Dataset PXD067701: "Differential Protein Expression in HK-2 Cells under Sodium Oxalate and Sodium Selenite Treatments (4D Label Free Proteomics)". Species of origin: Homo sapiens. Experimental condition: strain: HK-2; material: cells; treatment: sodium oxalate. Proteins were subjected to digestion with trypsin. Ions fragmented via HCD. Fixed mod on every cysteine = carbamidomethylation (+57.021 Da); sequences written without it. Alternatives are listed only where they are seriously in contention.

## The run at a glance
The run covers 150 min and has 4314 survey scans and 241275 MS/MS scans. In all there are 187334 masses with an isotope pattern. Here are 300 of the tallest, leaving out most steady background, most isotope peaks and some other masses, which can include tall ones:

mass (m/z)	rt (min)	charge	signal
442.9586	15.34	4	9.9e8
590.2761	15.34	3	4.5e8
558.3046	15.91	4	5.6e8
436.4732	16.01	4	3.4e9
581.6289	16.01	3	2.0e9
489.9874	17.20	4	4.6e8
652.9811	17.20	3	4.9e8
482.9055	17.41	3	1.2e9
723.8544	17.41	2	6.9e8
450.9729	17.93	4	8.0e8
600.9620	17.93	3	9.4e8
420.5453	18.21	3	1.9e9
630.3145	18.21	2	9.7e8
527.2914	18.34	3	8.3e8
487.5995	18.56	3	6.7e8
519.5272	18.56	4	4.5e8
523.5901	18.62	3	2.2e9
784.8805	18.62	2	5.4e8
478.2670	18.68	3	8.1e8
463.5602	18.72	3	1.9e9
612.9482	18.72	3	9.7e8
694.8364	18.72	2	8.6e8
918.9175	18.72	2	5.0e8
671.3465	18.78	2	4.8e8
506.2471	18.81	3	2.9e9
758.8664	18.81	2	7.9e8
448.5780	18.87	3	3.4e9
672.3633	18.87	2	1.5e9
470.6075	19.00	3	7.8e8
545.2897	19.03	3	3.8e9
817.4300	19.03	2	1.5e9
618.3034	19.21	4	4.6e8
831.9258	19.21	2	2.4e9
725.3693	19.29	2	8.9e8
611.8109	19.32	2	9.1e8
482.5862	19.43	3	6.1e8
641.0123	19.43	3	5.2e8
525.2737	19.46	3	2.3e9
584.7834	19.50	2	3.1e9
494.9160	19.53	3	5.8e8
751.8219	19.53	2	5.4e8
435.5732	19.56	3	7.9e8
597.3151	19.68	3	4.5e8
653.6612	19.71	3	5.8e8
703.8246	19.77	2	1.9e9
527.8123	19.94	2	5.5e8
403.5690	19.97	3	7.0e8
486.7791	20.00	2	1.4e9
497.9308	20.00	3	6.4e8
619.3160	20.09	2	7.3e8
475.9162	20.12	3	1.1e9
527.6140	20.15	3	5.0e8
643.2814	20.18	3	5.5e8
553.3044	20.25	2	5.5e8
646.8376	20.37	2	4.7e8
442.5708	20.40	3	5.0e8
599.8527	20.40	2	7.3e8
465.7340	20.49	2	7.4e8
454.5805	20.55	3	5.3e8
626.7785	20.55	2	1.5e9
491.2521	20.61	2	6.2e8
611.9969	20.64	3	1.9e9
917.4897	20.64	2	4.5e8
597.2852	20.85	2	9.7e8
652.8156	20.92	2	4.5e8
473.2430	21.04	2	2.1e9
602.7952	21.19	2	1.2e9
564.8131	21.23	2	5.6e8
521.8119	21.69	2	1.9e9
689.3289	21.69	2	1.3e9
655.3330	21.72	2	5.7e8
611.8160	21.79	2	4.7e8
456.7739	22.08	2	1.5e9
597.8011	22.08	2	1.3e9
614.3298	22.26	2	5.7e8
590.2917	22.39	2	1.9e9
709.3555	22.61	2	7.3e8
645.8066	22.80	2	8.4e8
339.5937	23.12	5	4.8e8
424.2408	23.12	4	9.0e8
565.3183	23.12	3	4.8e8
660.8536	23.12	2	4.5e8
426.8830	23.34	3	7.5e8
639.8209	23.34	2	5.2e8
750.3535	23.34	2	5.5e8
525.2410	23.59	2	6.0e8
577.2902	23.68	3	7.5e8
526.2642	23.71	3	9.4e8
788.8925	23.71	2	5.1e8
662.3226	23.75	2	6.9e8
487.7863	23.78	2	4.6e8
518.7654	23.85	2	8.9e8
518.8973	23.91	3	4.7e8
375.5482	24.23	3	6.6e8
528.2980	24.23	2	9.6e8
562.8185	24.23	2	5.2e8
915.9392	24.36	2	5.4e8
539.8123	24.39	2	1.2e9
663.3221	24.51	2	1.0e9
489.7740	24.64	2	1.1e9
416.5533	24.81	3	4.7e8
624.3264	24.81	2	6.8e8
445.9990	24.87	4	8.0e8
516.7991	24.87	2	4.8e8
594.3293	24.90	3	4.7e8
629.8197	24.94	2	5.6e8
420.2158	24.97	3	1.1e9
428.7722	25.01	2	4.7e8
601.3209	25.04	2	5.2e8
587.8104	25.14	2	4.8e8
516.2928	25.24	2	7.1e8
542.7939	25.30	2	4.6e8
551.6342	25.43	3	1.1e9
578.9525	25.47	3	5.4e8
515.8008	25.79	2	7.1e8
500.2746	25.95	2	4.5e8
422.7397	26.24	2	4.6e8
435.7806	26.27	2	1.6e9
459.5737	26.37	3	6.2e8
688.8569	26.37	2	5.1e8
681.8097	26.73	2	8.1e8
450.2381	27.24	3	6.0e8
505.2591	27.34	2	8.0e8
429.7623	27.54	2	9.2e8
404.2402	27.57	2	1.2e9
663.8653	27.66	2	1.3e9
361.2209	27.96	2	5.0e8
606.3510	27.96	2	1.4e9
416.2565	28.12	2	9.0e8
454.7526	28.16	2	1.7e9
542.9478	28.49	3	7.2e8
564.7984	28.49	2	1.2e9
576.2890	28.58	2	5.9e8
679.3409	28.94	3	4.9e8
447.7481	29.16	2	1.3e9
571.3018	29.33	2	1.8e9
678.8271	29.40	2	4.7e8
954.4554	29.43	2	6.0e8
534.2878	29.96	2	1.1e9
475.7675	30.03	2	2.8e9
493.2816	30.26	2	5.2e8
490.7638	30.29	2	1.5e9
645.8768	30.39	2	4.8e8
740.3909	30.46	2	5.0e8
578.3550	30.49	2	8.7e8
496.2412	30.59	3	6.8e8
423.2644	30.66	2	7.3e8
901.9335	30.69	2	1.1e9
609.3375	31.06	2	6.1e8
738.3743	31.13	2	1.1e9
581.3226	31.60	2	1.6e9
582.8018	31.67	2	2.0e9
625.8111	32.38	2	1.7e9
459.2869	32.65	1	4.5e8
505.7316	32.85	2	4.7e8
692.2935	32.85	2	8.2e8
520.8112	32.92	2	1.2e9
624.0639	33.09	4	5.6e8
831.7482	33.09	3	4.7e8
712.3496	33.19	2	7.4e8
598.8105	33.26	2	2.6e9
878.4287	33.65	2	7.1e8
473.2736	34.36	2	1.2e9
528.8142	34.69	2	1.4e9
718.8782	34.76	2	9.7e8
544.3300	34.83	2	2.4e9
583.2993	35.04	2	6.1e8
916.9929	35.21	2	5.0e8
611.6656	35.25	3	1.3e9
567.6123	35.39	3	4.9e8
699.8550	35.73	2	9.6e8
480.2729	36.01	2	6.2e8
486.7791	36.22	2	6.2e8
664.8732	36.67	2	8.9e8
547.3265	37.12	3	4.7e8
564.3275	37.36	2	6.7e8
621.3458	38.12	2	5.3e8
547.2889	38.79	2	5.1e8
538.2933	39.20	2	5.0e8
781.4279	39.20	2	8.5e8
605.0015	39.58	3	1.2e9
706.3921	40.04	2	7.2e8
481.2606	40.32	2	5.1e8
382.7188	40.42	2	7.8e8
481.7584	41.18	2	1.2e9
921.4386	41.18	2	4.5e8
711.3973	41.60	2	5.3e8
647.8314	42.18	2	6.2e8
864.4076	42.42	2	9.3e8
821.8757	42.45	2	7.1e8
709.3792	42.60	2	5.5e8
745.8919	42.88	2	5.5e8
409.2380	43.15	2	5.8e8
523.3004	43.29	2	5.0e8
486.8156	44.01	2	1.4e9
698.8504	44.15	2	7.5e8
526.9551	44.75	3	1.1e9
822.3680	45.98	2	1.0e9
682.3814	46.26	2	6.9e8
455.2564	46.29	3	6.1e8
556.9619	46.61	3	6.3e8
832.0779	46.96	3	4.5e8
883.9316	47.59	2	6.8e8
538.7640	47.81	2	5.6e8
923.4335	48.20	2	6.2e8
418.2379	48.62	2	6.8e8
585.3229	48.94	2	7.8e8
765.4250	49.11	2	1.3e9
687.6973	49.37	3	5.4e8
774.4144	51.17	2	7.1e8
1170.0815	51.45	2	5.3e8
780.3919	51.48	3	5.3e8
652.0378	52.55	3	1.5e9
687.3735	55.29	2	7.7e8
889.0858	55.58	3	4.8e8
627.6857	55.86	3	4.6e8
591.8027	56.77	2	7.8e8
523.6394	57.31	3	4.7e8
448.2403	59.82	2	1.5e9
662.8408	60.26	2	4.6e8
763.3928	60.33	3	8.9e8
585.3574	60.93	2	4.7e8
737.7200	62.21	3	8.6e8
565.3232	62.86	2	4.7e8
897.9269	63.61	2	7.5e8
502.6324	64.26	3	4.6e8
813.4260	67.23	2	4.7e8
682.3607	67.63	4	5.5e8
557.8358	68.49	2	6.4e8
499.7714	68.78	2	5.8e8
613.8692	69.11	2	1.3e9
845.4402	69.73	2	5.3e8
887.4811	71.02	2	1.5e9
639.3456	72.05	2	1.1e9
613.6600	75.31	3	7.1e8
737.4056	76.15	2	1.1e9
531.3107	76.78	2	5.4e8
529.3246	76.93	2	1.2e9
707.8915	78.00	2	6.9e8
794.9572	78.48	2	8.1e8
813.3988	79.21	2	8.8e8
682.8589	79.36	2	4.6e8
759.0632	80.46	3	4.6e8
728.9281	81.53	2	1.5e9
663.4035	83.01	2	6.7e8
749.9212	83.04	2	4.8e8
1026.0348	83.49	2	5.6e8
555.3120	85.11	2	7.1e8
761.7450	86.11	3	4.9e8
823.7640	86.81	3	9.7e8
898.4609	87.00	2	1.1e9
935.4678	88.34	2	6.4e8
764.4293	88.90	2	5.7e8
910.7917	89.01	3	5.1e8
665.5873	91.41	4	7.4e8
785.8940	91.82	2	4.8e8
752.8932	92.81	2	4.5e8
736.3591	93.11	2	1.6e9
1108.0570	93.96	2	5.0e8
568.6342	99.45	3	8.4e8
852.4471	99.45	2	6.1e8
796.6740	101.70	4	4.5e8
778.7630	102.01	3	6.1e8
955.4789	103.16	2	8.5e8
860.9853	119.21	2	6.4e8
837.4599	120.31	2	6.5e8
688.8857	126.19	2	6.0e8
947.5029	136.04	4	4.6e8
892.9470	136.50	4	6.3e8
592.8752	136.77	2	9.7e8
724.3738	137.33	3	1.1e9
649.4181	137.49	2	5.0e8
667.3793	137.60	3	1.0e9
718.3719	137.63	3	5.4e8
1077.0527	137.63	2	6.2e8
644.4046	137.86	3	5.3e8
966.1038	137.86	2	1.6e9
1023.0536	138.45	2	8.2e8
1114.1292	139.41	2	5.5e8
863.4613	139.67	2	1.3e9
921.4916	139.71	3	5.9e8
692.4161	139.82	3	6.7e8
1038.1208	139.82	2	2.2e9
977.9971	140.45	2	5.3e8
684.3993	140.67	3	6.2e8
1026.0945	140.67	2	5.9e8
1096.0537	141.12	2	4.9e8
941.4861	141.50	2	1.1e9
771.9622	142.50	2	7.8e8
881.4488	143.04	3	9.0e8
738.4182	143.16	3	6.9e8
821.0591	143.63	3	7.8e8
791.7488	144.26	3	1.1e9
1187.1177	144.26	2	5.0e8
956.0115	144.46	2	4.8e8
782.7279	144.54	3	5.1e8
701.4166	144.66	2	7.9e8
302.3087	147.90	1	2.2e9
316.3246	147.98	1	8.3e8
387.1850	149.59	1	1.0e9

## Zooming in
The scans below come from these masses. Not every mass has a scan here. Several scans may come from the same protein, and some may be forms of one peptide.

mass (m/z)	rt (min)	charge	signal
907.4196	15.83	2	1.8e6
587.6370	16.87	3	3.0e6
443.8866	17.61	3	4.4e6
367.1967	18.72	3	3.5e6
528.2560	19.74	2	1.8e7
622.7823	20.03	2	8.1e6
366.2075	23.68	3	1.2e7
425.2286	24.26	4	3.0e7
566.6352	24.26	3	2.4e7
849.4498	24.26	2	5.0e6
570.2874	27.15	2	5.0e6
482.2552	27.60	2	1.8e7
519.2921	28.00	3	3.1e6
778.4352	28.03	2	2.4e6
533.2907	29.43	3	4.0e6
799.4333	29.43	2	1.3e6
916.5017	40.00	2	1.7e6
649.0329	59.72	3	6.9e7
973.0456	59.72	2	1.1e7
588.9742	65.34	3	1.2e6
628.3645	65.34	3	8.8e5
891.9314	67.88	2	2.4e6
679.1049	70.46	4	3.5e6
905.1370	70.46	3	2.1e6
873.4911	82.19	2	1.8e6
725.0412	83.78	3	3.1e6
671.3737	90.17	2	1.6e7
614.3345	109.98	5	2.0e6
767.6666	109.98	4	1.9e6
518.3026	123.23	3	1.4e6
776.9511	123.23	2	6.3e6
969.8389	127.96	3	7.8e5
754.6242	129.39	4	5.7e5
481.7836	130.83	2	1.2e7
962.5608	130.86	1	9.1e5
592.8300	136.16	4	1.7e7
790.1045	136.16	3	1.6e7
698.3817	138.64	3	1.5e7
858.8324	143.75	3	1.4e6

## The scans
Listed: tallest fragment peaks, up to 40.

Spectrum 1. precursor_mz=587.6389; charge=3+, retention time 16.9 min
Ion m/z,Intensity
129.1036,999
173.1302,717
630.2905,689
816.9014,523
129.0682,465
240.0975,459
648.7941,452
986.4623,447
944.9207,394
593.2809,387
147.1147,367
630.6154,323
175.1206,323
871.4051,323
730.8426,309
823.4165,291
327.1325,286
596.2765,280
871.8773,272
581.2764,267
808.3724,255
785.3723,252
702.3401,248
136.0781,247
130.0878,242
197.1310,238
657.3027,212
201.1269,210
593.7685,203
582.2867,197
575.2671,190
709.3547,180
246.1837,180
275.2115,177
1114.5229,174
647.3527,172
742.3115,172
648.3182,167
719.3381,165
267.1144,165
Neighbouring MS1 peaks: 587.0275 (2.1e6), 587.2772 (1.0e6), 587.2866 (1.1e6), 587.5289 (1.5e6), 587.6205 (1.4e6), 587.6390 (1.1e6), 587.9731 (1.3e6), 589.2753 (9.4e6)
Match: KPVANHQYNIEYER
Reliability: fairly confident
Peak identities:
136.0781  immonium Y
175.1206  y1
596.2765  y4
647.3527  b6
709.3547  y5
785.3723  b13-NH3 2+
808.3724  y13-NH3 2+
816.9014  y13 2+
986.4623  y7
1114.5229  y8

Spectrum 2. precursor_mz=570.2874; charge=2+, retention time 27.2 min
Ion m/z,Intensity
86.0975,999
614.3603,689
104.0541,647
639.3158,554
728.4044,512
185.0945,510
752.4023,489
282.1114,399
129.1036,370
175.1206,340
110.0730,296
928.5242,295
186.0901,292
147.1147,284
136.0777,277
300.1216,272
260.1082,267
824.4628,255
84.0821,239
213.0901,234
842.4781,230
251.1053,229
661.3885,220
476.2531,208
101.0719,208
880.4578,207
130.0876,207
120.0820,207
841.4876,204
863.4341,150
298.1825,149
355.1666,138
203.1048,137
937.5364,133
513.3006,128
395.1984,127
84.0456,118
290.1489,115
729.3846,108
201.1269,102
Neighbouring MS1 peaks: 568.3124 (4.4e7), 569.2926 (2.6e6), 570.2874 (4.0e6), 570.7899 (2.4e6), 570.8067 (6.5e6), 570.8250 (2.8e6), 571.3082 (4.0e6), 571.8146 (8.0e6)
Match: GAMQLYSVDR
Reliability: confident
Peak identities:
84.0456  immonium Q-NH3
86.0975  immonium L/I
101.0719  a2
104.0541  immonium M
136.0777  immonium Y
175.1206  y1
260.1082  b3
290.1489  y2
476.2531  y4
639.3158  y5
752.4023  y6
863.4341  y7-NH3
880.4578  y7

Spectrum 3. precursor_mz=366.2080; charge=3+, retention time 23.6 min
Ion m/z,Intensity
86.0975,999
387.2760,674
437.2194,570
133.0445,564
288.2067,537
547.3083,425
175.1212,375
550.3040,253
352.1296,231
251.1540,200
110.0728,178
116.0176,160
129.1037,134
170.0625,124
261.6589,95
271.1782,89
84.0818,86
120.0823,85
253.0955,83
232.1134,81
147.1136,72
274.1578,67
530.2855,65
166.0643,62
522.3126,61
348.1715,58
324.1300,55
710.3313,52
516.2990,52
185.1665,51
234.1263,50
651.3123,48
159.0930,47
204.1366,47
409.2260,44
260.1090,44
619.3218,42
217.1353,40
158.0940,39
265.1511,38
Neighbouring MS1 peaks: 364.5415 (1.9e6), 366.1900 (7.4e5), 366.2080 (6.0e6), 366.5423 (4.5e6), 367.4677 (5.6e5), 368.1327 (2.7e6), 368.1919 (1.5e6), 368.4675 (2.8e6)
Match: LHDALCVIR
Reliability: tentative
Runners-up: IHDALCVIR - tentative
Peak identities, taking the likeliest candidate:
86.0975  immonium L/I
110.0728  immonium H
133.0445  immonium C(cam)
158.0940  y1-NH3
175.1212  y1
232.1134  internal CV-CO
251.1540  b2
253.0955  internal HD
260.1090  internal CV
271.1782  y2-NH3
274.1578  y4 2+
288.2067  y2
348.1715  b3-H2O
387.2760  y3
409.2260  a4
437.2194  b4
522.3126  a5
530.2855  y4-NH3
547.3083  y4
550.3040  b5
710.3313  b6

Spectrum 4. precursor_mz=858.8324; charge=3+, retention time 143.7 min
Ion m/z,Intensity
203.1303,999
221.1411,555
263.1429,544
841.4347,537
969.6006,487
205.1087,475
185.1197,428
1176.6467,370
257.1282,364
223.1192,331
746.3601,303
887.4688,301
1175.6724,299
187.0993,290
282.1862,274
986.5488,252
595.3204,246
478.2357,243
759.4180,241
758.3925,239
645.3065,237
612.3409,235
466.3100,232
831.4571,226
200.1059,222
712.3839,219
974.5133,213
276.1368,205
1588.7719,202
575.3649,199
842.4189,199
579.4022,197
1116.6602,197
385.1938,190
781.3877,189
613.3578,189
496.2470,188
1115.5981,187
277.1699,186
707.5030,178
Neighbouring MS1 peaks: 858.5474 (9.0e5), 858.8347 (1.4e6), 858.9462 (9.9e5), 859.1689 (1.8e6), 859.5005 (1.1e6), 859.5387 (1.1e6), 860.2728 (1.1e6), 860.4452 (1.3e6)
Match: no reliable match

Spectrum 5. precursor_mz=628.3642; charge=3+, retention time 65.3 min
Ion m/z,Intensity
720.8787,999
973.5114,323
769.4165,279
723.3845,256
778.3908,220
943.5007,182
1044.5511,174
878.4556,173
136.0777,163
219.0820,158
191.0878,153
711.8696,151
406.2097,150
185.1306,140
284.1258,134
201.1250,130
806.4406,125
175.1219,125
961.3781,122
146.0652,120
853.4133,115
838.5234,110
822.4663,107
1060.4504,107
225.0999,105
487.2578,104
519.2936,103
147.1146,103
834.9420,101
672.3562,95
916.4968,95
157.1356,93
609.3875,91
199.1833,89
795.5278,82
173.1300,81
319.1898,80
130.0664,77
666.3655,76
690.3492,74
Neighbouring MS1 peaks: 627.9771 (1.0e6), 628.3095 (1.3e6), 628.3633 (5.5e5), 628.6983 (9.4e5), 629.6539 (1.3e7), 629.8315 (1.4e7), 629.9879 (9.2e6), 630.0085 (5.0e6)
Match: IAILTCPFEPPKPK[Carbamyl]TK
Reliability: doubtful
Runners-up: IAILTCPFEPPK[Carbamyl]PKTK - doubtful
Peak identities, taking the likeliest candidate:
147.1146  y1
157.1356  a2
185.1306  b2
838.5234  y7
916.4968  b8

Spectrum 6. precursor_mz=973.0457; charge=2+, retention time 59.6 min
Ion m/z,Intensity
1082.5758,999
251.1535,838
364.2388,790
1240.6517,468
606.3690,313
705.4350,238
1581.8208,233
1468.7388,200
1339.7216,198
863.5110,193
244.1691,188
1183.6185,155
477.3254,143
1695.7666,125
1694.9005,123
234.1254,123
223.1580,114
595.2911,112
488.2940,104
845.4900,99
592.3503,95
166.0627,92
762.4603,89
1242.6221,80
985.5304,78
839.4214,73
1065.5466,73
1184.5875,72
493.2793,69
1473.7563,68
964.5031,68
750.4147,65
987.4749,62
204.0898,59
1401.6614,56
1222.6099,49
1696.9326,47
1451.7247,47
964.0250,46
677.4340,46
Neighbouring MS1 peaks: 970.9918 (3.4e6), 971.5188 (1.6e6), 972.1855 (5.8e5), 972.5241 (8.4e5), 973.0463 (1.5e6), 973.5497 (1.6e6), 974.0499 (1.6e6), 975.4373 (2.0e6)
Match: LHIIEVGTPPTGNQPFPK
Reliability: confident
Peak identities:
223.1580  a2
244.1691  y2
251.1535  b2
364.2388  b3
477.3254  b4
488.2940  y4
493.2793  internal HIIE
595.2911  internal PPTGNQ
606.3690  b5
705.4350  b6
762.4603  b7
845.4900  b8-H2O
863.5110  b8
964.0250  prec-H2O 2+
985.5304  y9
1065.5466  y10-NH3
1082.5758  y10
1183.6185  y11
1240.6517  y12
1339.7216  y13
1451.7247  y14-NH3

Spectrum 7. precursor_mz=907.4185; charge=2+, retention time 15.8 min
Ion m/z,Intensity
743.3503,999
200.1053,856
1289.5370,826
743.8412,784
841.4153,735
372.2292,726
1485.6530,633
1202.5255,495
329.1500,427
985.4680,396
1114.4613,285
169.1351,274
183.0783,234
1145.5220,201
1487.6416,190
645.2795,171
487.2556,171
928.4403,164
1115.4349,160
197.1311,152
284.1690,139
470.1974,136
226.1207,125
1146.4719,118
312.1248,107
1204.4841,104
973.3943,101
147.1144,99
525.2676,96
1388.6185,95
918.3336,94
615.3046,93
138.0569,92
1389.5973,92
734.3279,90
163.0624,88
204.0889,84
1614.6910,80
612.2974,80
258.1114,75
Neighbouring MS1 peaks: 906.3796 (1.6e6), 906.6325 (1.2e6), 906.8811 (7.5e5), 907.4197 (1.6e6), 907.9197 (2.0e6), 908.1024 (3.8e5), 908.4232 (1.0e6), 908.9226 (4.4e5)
Match: AQEPVSGCGSPEQDPQK
Reliability: confident
Peak identities:
147.1144  y1
169.1351  internal PV-CO
183.0783  b2-NH3
197.1311  internal PV
200.1053  b2
226.1207  internal PQ
258.1114  internal QE
312.1248  b3-NH3
329.1500  b3
372.2292  y3
487.2556  y4
525.2676  b5
612.2974  b6
615.3046  y5
645.2795  y12 2+
734.3279  y14-H2O 2+
743.3503  y14 2+
841.4153  y7
928.4403  y8
973.3943  b10
985.4680  y9
1202.5255  y11
1289.5370  y12
1388.6185  y13
1485.6530  y14
1614.6910  y15

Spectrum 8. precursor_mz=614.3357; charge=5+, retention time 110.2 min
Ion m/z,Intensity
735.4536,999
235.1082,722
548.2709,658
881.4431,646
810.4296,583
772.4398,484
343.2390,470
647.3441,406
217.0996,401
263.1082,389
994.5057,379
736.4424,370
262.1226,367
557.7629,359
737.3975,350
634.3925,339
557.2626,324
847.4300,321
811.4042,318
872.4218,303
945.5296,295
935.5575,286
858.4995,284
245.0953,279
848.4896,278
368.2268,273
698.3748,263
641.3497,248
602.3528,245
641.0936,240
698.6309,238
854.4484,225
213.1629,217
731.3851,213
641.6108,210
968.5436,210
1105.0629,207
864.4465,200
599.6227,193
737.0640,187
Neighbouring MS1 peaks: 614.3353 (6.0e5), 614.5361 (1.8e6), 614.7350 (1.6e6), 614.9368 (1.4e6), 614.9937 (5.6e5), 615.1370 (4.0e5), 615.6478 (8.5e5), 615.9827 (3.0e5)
Match: FNQVEIKPEMIGHYLGEFSITYKPVK
Reliability: fairly confident
Peak identities:
245.0953  b2-NH3
262.1226  b2
343.2390  y3
368.2268  y6 2+
634.3925  y5
731.3851  b6
735.4536  y6
737.0640  y19 3+
737.3975  y19 3+ isotope
935.5575  y8
1105.0629  y19 2+

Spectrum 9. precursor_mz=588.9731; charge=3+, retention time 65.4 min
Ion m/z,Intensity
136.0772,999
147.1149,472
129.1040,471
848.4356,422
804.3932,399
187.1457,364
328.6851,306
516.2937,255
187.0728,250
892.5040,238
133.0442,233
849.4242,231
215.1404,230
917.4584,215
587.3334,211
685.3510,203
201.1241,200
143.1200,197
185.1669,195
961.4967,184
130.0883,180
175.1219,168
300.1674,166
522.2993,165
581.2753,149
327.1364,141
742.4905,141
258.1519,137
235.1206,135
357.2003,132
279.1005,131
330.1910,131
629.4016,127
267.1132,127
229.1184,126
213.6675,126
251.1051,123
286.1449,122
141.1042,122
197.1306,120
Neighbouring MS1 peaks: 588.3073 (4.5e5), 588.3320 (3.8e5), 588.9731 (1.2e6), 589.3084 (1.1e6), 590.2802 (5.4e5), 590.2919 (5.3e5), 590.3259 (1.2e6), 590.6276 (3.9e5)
Match: HPIPAACGIYYFEVK
Reliability: confident
Peak identities:
129.1040  y1-H2O
130.0883  y1-NH3
133.0442  immonium C(cam)
136.0772  immonium Y
147.1149  y1
201.1241  internal EV-CO
229.1184  internal EV
235.1206  b2
327.1364  internal YY
330.1910  b3-H2O
516.2937  b5
522.2993  y4
581.2753  y9-NH3 2+
587.3334  b6
685.3510  y5
804.3932  b8
848.4356  y6
917.4584  b9
961.4967  y7

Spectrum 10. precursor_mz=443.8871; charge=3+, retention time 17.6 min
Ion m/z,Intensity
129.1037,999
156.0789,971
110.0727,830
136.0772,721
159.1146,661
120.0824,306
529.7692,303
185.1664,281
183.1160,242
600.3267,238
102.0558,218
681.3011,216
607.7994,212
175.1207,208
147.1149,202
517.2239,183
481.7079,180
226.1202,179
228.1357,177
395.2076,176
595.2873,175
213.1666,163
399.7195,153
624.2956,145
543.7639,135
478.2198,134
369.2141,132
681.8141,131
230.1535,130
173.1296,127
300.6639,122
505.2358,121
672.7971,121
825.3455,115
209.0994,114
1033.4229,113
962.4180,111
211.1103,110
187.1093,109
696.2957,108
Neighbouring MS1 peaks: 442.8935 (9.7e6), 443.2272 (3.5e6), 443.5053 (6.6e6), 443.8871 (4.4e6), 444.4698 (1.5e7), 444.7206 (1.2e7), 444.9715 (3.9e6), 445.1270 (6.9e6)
Match: DKDFSHPQMPK
Reliability: confident
Peak identities:
110.0727  immonium H
120.0824  immonium F
129.1037  y1-H2O
147.1149  y1
226.1202  b2-H2O
300.6639  y5 2+
478.2198  b8 2+
543.7639  y9 2+
600.3267  y5
607.7994  y10 2+

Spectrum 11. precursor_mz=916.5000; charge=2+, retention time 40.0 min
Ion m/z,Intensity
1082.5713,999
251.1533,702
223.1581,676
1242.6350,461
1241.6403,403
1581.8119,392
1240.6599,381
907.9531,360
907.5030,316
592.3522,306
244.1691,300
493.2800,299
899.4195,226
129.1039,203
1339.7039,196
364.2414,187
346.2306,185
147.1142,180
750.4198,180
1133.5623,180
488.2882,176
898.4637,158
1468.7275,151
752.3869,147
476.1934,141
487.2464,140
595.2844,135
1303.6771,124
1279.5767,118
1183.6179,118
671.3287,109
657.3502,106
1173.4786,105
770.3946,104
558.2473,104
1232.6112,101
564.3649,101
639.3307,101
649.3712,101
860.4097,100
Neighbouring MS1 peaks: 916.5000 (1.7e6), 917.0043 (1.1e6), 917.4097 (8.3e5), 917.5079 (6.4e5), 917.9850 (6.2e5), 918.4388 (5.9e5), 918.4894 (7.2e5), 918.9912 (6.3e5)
Relative to scan 6, the neutral mass is about 113.09 Da lighter. Shared peaks include scan 6's y2, y4, y10, y11, y12 and y13. Moved by the same mass: scan 6's b3 to 251.1533 (b2 here), b4 to 364.2414 (b3 here), b5 to 493.2800 (b4 here), b6 to 592.3522 (b5 here), b7 to 649.3712 (b6 here).
Match: HIIEVGTPPTGNQPFPK
Reliability: confident
Peak identities:
129.1039  y1-H2O
147.1142  y1
223.1581  a2
244.1691  y2
251.1533  b2
346.2306  b3-H2O
364.2414  b3
488.2882  y4
493.2800  b4
592.3522  b5
595.2844  internal PPTGNQ
649.3712  b6
750.4198  b7
770.3946  y7-NH3
907.5030  prec-H2O 2+
1082.5713  y10
1183.6179  y11
1240.6599  y12
1339.7039  y13
1468.7275  y14
1581.8119  y15

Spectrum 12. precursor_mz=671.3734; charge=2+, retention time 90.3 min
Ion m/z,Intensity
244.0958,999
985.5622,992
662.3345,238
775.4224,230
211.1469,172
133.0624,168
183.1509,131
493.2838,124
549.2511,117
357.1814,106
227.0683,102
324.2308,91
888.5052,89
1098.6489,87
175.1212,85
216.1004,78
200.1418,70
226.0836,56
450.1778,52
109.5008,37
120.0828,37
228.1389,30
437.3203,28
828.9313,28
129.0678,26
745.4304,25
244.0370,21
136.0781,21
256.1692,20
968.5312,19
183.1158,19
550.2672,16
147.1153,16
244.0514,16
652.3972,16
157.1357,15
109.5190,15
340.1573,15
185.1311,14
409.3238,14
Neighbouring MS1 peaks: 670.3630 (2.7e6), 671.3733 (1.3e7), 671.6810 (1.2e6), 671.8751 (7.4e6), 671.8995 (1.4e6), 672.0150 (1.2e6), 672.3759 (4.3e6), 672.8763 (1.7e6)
Match: DQLPLIIVCDR
Reliability: confident
Peak identities:
175.1212  y1
183.1509  internal LP-CO
211.1469  internal LP
216.1004  a2
226.0836  b2-H2O
227.0683  b2-NH3
244.0958  b2
324.2308  internal LPL
340.1573  b3-NH3
357.1814  b3
437.3203  internal LPLI
450.1778  y3
493.2838  y8 2+
549.2511  y4
662.3345  y5
775.4224  y6
888.5052  y7
968.5312  y8-NH3
985.5622  y8
1098.6489  y9

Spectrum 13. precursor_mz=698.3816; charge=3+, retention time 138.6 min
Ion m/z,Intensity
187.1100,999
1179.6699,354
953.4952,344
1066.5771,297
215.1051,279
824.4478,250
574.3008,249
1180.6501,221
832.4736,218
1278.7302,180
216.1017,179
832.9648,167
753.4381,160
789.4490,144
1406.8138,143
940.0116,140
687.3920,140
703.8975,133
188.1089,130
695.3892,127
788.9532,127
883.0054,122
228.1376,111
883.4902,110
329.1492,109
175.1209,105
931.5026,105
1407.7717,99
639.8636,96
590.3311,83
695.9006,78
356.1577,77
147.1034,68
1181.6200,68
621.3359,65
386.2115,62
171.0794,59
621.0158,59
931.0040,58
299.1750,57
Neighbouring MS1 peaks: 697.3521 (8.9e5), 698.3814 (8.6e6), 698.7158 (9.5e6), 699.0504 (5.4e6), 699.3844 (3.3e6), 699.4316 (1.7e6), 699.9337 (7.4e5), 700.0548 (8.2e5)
Match: DVNTSAVQVLIEHIGNLDR
Reliability: confident
Peak identities:
175.1209  y1
187.1100  a2
215.1051  b2
216.1017  internal NT
228.1376  internal VQ
299.1750  internal AVQ
329.1492  b3
386.2115  y3-NH3
574.3008  y5
590.3311  y10 2+
639.8636  y11 2+
687.3920  y6
695.3892  y12-NH3 2+
703.8975  y12 2+
753.4381  y13 2+
788.9532  y14 2+
789.4490  y14 2+ isotope
824.4478  y7
832.4736  y15 2+
883.0054  y16 2+
931.0040  y17-H2O 2+
931.5026  y17-NH3 2+
940.0116  y17 2+
953.4952  y8
1066.5771  y9
1179.6699  y10
1278.7302  y11

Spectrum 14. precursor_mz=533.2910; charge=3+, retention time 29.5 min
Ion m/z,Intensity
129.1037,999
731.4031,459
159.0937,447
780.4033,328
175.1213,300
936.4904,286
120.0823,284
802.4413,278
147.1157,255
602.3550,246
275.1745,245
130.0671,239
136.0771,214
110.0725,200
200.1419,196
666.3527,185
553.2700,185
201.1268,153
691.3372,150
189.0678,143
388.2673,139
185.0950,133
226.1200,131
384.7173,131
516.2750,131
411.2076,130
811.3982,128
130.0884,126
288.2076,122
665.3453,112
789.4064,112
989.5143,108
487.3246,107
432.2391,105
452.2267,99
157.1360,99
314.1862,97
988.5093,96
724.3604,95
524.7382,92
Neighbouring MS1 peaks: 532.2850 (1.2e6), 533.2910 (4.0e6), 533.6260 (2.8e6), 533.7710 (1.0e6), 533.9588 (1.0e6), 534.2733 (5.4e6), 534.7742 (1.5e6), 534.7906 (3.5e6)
Match: AKPQGQWAEN[Deamidated]VLGAK
Reliability: confident
Peak identities:
129.1037  y1-H2O
130.0884  y1-NH3
147.1157  y1
159.0937  immonium W
200.1419  b2
201.1268  y2-NH3
275.1745  y3
388.2673  y4
487.3246  y5
602.3550  y6
691.3372  y13-NH3 2+
731.4031  y7
802.4413  y8
988.5093  y9
989.5143  y9 isotope

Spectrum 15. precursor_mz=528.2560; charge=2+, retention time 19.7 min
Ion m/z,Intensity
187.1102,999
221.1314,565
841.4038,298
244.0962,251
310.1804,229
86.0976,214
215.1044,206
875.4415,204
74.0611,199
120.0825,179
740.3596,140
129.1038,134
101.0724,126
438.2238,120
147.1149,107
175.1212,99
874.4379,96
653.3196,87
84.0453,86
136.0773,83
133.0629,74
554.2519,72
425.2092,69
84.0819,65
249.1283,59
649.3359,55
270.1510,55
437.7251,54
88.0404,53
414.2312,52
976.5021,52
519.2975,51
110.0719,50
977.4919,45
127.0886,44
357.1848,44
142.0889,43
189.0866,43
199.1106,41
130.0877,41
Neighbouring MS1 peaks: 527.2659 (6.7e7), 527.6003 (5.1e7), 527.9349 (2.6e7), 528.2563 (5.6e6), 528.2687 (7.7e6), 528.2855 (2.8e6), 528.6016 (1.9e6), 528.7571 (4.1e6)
Match: DVTSVEDYK
Reliability: confident
Peak identities:
74.0611  immonium T
84.0453  immonium E-H2O
84.0819  immonium K-NH3
88.0404  a1
129.1038  y1-H2O
130.0877  y1-NH3
136.0773  immonium Y
147.1149  y1
187.1102  a2
215.1044  b2
310.1804  y2
425.2092  y3
554.2519  y4
653.3196  y5
740.3596  y6
841.4038  y7

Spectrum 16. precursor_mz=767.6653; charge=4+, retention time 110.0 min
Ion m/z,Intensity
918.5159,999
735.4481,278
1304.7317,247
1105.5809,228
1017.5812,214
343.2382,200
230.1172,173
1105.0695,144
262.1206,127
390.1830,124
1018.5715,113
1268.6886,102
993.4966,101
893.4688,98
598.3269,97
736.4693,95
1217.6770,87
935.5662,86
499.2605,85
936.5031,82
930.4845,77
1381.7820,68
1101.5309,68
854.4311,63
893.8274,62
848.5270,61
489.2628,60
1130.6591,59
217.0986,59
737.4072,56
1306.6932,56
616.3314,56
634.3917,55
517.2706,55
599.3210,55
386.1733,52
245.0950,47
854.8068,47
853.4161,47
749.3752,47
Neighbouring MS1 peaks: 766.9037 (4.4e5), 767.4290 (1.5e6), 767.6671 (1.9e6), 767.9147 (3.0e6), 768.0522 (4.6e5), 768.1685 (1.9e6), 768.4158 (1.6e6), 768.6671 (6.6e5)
Same neutral mass as scan 8, in a different charge state and at about the same time. Recurring here: that scan's b2, y3, y5, y6, y8 and y19 2+.
Match: FNQVEIKPEMIGHYLGEFSITYKPVK
Reliability: fairly confident
Peak identities:
245.0950  b2-NH3
262.1206  b2
343.2382  y3
390.1830  b3
634.3917  y5
735.4481  y6
848.5270  y7
893.4688  y23 3+
918.5159  y8-NH3
935.5662  y8
993.4966  b17 2+
1101.5309  b19-H2O 2+
1105.0695  y19 2+
1105.5809  y19 2+ isotope
1268.6886  y11
1381.7820  y12

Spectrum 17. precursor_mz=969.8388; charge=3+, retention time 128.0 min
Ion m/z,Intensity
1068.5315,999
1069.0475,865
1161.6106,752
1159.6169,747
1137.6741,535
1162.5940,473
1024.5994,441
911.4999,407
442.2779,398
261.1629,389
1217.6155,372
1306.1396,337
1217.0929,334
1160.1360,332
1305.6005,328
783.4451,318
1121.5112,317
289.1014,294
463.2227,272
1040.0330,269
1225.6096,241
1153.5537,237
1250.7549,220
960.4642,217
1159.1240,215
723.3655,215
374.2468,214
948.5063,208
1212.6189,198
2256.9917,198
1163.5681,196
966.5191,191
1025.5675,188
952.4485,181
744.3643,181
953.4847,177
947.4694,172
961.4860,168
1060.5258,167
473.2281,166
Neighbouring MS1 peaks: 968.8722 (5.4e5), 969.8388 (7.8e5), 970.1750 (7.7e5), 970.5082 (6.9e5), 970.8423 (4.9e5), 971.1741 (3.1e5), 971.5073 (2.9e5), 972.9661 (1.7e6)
Match: LAICQWGFDDEANHLLLQNNLPAVR
Reliability: fairly confident
Peak identities:
442.2779  y4
783.4451  y7
911.4999  y8
1024.5994  y9
1040.0330  y18 2+
1068.5315  y19 2+
1137.6741  y10
1217.0929  y21-NH3 2+
1225.6096  y21 2+
1250.7549  y11

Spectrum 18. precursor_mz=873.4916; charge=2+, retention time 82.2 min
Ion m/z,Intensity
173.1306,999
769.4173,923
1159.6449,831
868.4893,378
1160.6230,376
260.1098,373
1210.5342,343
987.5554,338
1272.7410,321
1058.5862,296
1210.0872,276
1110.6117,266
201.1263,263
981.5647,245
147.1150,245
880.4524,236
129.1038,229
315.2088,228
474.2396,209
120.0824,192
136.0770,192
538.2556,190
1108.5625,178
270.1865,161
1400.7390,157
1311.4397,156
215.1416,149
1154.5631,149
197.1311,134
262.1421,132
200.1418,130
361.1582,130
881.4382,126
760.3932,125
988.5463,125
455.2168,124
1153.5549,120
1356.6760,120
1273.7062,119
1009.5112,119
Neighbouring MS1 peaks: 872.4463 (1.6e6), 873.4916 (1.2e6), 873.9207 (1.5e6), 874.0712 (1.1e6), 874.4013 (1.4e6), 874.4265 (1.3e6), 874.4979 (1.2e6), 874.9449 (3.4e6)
Match: LTMQITALNENLGTVK
Reliability: fairly confident
Peak identities:
129.1038  y1-H2O
147.1150  y1
197.1311  b2-H2O
215.1416  b2
361.1582  internal TMQ
474.2396  b4
987.5554  y9
1058.5862  y10
1159.6449  y11
1272.7410  y12
Further peaks fit a co-eluting peptide: SDDDGFEIVPIEDPAK/2 at m/z 873.92, with y3 315.2088, y7 769.4173, y8 868.4893, y10 1110.6117

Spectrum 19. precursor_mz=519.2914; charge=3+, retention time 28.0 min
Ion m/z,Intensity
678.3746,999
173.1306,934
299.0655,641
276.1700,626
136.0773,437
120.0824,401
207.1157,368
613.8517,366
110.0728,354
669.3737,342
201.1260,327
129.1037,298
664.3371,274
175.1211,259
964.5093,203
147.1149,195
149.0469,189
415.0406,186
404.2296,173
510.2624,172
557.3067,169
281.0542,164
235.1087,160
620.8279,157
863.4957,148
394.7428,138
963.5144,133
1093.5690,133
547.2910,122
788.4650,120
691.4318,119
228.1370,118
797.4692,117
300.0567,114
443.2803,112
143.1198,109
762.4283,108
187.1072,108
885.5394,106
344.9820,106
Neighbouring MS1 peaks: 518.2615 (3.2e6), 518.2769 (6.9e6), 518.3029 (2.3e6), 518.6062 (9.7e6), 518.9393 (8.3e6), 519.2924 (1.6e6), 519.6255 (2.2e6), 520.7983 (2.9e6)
Match: SLELCRPVLQQGR
Reliability: fairly confident
Peak identities:
173.1306  a2
175.1211  y1
201.1260  b2
557.3067  y9 2+
613.8517  y10 2+
669.3737  y11-H2O 2+
678.3746  y11 2+
797.4692  y7

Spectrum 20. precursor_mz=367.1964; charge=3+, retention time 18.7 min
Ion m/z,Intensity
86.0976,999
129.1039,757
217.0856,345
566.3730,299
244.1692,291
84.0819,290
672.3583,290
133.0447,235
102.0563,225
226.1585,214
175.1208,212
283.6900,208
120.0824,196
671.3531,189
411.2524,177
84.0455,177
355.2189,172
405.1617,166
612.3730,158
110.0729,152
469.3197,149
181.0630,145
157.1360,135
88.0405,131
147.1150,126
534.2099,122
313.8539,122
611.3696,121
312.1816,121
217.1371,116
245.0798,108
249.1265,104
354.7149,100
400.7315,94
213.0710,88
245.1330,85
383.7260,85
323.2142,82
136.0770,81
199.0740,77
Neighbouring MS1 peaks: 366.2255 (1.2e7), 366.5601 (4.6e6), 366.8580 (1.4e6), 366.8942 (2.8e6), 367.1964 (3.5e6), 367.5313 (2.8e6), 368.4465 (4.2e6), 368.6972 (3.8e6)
Match: CPFEPPKPK
Reliability: confident
Peak identities:
84.0455  immonium E-H2O
84.0819  immonium K-NH3
102.0563  immonium E
120.0824  immonium F
129.1039  y1-H2O
133.0447  a1
147.1150  y1
226.1585  y2-H2O
244.1692  y2
283.6900  y5 2+
313.8539  y8 3+
323.2142  internal PPK
405.1617  b3
469.3197  y4
534.2099  b4
566.3730  y5

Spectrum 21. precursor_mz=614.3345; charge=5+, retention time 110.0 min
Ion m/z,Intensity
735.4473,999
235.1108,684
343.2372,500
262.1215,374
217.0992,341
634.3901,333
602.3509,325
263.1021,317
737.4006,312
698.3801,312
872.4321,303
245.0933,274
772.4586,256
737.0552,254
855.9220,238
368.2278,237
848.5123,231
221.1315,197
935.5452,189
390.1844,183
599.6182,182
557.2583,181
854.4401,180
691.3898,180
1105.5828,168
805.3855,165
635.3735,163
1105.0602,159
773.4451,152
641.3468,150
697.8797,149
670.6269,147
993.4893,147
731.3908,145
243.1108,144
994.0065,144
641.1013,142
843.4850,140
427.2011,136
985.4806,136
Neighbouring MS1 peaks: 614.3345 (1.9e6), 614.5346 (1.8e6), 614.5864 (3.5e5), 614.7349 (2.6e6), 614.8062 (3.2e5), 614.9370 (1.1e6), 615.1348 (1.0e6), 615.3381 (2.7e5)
The same neutral mass as scan 16, in a different charge state and at about the same time. Shared peaks include that scan's b3, b17 2+, y3, y5, y6, y7, y8 and y19 2+.
Match: FNQVEIKPEMIGHYLGEFSITYKPVK
Reliability: fairly confident
Peak identities:
217.0992  internal FS-H2O
235.1108  internal FS
243.1108  internal NQ
245.0933  b2-NH3
262.1215  b2
343.2372  y3
368.2278  y6 2+
390.1844  b3
634.3901  y5
691.3898  y12 2+
735.4473  y6
737.0552  y19 3+
848.5123  y7
935.5452  y8
993.4893  b17 2+
1105.0602  y19 2+

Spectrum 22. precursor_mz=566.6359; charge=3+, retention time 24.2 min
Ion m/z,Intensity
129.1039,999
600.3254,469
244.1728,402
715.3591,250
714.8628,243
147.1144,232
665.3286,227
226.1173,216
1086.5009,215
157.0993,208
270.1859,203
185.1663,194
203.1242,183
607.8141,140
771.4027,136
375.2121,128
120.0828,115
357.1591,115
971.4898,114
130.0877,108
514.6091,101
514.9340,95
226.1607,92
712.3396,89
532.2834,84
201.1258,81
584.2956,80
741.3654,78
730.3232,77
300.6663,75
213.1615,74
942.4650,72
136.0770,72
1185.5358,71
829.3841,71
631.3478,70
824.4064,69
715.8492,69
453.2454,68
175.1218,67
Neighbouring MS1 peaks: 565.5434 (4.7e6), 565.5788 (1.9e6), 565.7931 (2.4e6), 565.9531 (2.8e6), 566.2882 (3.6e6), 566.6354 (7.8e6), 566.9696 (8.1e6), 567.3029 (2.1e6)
Relative to scan 10, this peptide measures about 368.25 Da heavier. Shared peaks include that scan's y1, y5, y5 2+ and y10 2+.
Match: GVIVDKDFSHPQMPK
Reliability: confident
Peak identities:
120.0828  immonium F
129.1039  a2
130.0877  y1-NH3
147.1144  y1
157.0993  b2
185.1663  internal VI-CO
213.1615  internal VI
244.1728  y2
270.1859  b3
300.6663  y5 2+
375.2121  y3
600.3254  y5
607.8141  y10 2+
665.3286  y11 2+
714.8628  y12 2+
715.3591  y12 2+ isotope
771.4027  y13 2+
824.4064  y7
971.4898  y8
1086.5009  y9

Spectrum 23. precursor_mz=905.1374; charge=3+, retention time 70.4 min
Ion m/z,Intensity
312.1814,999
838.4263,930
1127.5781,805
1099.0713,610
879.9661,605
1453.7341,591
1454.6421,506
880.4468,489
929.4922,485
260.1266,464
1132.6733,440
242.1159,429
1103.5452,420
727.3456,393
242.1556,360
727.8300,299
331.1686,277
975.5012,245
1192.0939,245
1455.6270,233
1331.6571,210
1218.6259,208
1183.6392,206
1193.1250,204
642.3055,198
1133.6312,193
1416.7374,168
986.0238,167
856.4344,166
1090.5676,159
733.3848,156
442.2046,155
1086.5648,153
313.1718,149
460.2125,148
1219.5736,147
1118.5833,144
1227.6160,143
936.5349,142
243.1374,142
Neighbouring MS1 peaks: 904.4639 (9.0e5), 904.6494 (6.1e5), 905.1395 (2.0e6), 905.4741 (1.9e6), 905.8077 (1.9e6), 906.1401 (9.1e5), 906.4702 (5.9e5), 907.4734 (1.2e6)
Match: TSAAEGPELVSLQVLDQHPVGTGDHR
Reliability: fairly confident
Peak identities:
242.1159  b3-H2O
243.1374  internal EL
260.1266  b3
312.1814  y2
331.1686  b4
442.2046  b5-H2O
460.2125  b5
642.3055  y6
838.4263  y8
879.9661  y16 2+
929.4922  y17 2+
975.5012  y9
986.0238  y18 2+
1090.5676  y20-NH3 2+
1099.0713  y20 2+
1103.5452  y10
1118.5833  y21-H2O 2+
1127.5781  y21 2+
1192.0939  y22 2+
1218.6259  y23-H2O 2+
1227.6160  y23 2+
1331.6571  y12

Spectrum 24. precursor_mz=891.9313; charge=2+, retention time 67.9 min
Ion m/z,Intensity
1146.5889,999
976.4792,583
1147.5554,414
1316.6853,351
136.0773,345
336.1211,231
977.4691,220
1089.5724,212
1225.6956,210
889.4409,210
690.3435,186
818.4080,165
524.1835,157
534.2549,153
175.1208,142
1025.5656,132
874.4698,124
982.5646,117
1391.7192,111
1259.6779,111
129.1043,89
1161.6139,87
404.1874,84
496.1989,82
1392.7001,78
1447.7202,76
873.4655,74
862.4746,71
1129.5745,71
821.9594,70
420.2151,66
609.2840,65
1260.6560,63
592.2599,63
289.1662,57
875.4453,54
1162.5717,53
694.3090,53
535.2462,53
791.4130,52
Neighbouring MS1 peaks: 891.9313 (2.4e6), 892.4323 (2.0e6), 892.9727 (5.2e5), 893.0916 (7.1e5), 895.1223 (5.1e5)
Match: DGYMGIGLSAQGVNMNR
Reliability: confident
Peak identities:
136.0773  immonium Y
175.1208  y1
289.1662  y2
336.1211  b3
420.2151  y3
524.1835  b5
534.2549  y4
690.3435  y6
818.4080  y7
889.4409  y8
976.4792  y9
1089.5724  y10
1129.5745  y11-NH3
1146.5889  y11
1259.6779  y12
1316.6853  y13
1447.7202  y14

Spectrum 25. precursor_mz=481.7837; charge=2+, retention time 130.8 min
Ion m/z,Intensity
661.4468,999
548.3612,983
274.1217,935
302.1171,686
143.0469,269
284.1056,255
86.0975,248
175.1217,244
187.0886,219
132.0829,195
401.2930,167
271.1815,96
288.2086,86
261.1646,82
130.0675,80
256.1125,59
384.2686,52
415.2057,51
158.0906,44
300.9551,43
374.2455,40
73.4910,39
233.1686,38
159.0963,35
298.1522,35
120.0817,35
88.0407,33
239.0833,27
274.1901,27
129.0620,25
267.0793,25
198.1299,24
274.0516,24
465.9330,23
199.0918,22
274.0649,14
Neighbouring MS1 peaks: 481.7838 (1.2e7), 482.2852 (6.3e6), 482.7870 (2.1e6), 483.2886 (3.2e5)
Match: DWIFLLR
Reliability: confident
Peak identities:
86.0975  immonium L/I
88.0407  a1
120.0817  immonium F
158.0906  y1-NH3
159.0963  immonium W
175.1217  y1
233.1686  internal IF-CO
261.1646  internal IF
271.1815  y2-NH3
274.1217  a2
284.1056  b2-H2O
288.2086  y2
302.1171  b2
384.2686  y3-NH3
401.2930  y3
415.2057  b3
548.3612  y4
661.4468  y5

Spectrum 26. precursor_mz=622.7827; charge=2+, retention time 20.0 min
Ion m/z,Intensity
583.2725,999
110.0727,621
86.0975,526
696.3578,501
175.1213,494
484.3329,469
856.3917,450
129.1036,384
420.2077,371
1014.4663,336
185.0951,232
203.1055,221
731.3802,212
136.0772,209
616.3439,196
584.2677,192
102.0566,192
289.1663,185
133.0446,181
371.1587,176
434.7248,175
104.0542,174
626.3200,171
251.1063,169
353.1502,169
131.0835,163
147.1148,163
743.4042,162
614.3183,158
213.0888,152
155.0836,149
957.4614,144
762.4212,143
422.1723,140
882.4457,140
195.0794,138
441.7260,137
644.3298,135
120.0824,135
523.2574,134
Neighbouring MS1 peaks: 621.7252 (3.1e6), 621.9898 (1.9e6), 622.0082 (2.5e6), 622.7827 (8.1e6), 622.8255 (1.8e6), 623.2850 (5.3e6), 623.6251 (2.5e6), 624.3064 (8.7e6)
Match: ETGTCIYMNR
Reliability: confident
Peak identities:
86.0975  immonium L/I
102.0566  a1
104.0542  immonium M
133.0446  immonium C(cam)
136.0772  immonium Y
175.1213  y1
203.1055  a2
213.0888  b2-H2O
289.1663  y2
371.1587  b4-H2O
420.2077  y3
583.2725  y4
696.3578  y5
856.3917  y6
1014.4663  y8

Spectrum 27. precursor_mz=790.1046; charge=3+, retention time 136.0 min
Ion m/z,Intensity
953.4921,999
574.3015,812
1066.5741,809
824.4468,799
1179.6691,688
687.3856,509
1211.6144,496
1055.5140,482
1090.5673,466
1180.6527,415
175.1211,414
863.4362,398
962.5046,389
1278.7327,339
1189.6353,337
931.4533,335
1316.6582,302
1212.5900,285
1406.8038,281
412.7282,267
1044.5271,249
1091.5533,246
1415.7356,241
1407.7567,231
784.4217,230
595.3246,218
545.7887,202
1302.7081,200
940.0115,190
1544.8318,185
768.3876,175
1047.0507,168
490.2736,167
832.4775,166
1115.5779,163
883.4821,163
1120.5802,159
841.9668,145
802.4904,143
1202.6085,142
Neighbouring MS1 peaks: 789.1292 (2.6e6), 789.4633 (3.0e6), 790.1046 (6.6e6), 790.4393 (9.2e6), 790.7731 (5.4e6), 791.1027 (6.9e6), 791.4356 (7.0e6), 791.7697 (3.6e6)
Against scan 13, the neutral mass is about 275.17 Da heavier. Recurring here: that scan's y6, y7, y8, y9, y10, y11, y15 2+ and y17 2+. Moved by the same mass: that scan's b2 to 490.2736 (b4 here).
Match: KFDVNTSAVQVLIEHIGNLDR
Reliability: confident
Peak identities:
175.1211  y1
412.7282  y7 2+
490.2736  b4
545.7887  b10 2+
574.3015  y5
595.3246  b11 2+
687.3856  y6
784.4217  prec-NH3 3+
824.4468  y7
832.4775  y15 2+
863.4362  b8
940.0115  y17 2+
953.4921  y8
962.5046  b9
1066.5741  y9
1090.5673  b10
1179.6691  y10
1189.6353  b11
1278.7327  y11
1302.7081  b12
1406.8038  y12
1544.8318  b14
Further peaks fit a co-eluting peptide: FGLALAVAGGVVNSALYNVDAGHR/3 at m/z 791.10, with y7 768.3876, y8 931.4533, y10 1115.5779, y11 1202.6085, y12 1316.6582

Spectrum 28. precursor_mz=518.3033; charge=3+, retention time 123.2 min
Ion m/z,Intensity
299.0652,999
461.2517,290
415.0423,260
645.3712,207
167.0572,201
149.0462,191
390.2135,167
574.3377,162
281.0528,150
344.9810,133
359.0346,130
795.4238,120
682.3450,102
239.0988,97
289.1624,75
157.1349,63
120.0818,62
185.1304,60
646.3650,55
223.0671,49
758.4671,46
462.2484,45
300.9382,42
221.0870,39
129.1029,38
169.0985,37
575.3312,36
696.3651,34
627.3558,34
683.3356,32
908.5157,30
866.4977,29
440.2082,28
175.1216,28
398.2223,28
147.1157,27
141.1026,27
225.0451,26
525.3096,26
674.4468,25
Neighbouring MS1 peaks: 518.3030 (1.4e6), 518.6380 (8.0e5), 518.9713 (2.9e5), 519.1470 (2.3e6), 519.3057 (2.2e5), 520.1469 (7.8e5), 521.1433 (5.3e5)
Match: VGGPEIELIAIATGGR
Reliability: confident
Peak identities:
129.1029  a2
175.1216  y1
289.1624  y3
390.2135  y4
440.2082  b5
461.2517  y5
574.3377  y6
627.3558  y7-H2O
645.3712  y7
682.3450  b7
758.4671  y8
795.4238  b8
908.5157  b9

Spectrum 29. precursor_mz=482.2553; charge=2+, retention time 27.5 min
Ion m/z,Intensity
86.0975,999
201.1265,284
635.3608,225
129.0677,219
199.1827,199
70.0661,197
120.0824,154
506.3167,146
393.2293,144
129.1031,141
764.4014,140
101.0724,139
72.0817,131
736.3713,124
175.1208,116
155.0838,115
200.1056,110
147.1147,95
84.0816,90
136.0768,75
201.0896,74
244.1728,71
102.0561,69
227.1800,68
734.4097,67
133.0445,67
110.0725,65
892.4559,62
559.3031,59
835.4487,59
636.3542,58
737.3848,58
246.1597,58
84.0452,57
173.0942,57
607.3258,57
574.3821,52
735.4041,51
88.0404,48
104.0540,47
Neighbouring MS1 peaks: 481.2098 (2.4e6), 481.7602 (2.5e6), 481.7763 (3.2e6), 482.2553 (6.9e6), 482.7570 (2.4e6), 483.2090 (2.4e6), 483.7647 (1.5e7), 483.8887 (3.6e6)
Match: AGAEELFAR
Reliability: confident
Peak identities:
84.0452  immonium E-H2O
86.0975  immonium L/I
101.0724  a2
102.0561  immonium E
120.0824  immonium F
129.0677  b2
173.0942  internal AE-CO
175.1208  y1
200.1056  b3
201.0896  internal AE
246.1597  y2
393.2293  y3
506.3167  y4
635.3608  y5
764.4014  y6
835.4487  y7
892.4559  y8

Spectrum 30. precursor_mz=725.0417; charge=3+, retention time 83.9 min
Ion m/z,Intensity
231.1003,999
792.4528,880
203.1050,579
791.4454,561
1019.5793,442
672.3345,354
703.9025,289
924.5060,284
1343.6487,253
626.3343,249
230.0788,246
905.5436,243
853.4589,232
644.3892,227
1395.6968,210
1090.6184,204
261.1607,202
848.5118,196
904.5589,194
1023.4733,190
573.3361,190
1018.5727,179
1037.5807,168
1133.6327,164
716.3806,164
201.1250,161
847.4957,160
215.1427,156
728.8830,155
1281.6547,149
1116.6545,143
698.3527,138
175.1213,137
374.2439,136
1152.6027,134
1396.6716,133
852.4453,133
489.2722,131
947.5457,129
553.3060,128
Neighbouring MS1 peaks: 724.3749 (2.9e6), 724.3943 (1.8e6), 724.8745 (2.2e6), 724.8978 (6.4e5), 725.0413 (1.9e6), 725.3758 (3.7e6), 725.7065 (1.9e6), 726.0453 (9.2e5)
Match: TEVSFTLNEDLANIHDIGGK
Reliability: confident
Peak identities:
203.1050  a2
215.1427  internal TL
231.1003  b2
261.1607  y3
374.2439  y4
489.2722  y5
626.3343  y6
698.3527  y13 2+
853.4589  y8
924.5060  y9
1019.5793  y10-H2O
1037.5807  y10
1152.6027  y11
1281.6547  y12
1395.6968  y13

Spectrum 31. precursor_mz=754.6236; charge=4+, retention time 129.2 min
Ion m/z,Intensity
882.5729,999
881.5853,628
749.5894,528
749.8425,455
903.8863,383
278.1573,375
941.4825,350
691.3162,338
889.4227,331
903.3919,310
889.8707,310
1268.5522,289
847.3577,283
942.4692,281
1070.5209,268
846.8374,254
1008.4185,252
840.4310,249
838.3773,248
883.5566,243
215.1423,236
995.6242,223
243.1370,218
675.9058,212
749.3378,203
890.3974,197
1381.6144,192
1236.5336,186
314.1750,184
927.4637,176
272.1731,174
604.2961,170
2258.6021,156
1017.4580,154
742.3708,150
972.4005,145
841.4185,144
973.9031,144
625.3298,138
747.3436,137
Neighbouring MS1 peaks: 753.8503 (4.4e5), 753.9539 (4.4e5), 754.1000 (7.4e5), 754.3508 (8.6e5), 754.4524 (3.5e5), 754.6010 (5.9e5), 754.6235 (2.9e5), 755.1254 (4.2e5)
Match: LEMNLMHAPQVADAILGNQMFTHYDR
Reliability: tentative
Peak identities:
215.1423  a2
243.1370  b2
691.3162  y5
838.3773  y6
1268.5522  y10
1381.6144  y11

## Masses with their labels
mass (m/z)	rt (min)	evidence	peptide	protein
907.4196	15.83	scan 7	AQEPVSGCGSPEQDPQK	SCARF1
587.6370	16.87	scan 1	KPVANHQYNIEYER	GTF2F2
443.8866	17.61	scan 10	DKDFSHPQMPK	CCT5
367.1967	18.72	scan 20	CPFEPPKPK	CCT5
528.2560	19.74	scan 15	DVTSVEDYK	CCT5
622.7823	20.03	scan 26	ETGTCIYMNR	CLTC
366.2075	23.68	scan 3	LHDALCVIR (I or L uncertain)	CCT5 (or a close relative)
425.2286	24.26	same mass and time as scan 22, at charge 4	GVIVDKDFSHPQMPK	CCT5
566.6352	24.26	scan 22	GVIVDKDFSHPQMPK	CCT5
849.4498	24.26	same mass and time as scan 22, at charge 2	GVIVDKDFSHPQMPK	CCT5
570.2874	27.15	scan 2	GAMQLYSVDR	CLTC (or a close relative)
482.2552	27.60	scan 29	AGAEELFAR	CLTC
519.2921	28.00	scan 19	SLELCRPVLQQGR	CLTC
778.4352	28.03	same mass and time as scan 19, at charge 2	SLELCRPVLQQGR	CLTC
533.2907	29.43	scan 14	AKPQGQWAEN[Deamidated]VLGAK	MICB
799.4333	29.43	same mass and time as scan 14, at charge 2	AKPQGQWAEN[Deamidated]VLGAK	MICB
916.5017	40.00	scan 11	HIIEVGTPPTGNQPFPK	CLTC
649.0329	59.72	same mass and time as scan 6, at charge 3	LHIIEVGTPPTGNQPFPK	CLTC
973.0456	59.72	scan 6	LHIIEVGTPPTGNQPFPK	CLTC
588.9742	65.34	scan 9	HPIPAACGIYYFEVK	RANBP9 (or a close relative)
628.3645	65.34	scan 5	IAILTCPFEPPKPK[Carbamyl]TK (only a guess)	CCT5, if the peptide is right
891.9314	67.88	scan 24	DGYMGIGLSAQGVNMNR	RANBP9 (or a close relative)
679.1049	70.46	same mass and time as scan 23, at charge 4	TSAAEGPELVSLQVLDQHPVGTGDHR	MICB
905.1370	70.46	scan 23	TSAAEGPELVSLQVLDQHPVGTGDHR	MICB
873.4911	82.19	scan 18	LTMQITALNENLGTVK	EEA1
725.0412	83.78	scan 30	TEVSFTLNEDLANIHDIGGK	GTF2F2
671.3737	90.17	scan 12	DQLPLIIVCDR	CLTC (or a close relative)
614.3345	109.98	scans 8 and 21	FNQVEIKPEMIGHYLGEFSITYKPVK	RPS15
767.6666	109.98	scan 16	FNQVEIKPEMIGHYLGEFSITYKPVK	RPS15
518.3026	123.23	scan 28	VGGPEIELIAIATGGR	CCT5
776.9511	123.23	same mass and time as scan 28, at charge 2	VGGPEIELIAIATGGR	CCT5
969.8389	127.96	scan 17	LAICQWGFDDEANHLLLQNNLPAVR	CCT5
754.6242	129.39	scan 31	LEMNLMHAPQVADAILGNQMFTHYDR (uncertain)	CLTC, if the peptide is right
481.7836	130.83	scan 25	DWIFLLR	CLTC (or a close relative)
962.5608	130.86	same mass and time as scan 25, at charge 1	DWIFLLR	CLTC (or a close relative)
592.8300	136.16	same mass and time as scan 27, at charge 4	KFDVNTSAVQVLIEHIGNLDR	CLTC
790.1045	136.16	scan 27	KFDVNTSAVQVLIEHIGNLDR	CLTC
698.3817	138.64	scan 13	DVNTSAVQVLIEHIGNLDR	CLTC
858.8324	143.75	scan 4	unknown	-

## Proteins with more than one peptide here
- Scans 1 and 30: 2 peptides of General transcription factor IIF subunit 2 (GTF2F2, P13984). These scans cover residues 52-71 and 154-167 of its 249 residues.
- Scans 2, 6, 11, 12, 13, 19, 25, 26, 27 and 29: 10 peptides of Clathrin heavy chain 1 (CLTC, Q00610). These scans cover residues 179-188, 228-245, 288-297, 358-366, 432-444, 513-519, 770-780 and 1074-1094 of its 1675 residues. 3 of the peptides could also come from a close relative. Scan 31 may belong here too.
- Scans 3, 10, 15, 17, 20, 22 and 28: 7 peptides of T-complex protein 1 subunit epsilon (CCT5, P48643). These scans cover residues 227-241, 253-261, 267-275, 299-323, 325-340 and 402-410 of its 541 residues. 1 of the peptides could also come from a close relative. Scan 5 may belong here too.
- Scans 9 and 24: 2 peptides of Ran-binding protein 9 (RANBP9, Q96S59). These scans cover residues 206-220 and 227-243 of its 729 residues. Each could also come from a close relative.
- Scans 14 and 23: 2 peptides of MHC class I polypeptide-related sequence B (MICB, Q29980). These scans cover residues 66-80 and 335-360 of its 383 residues.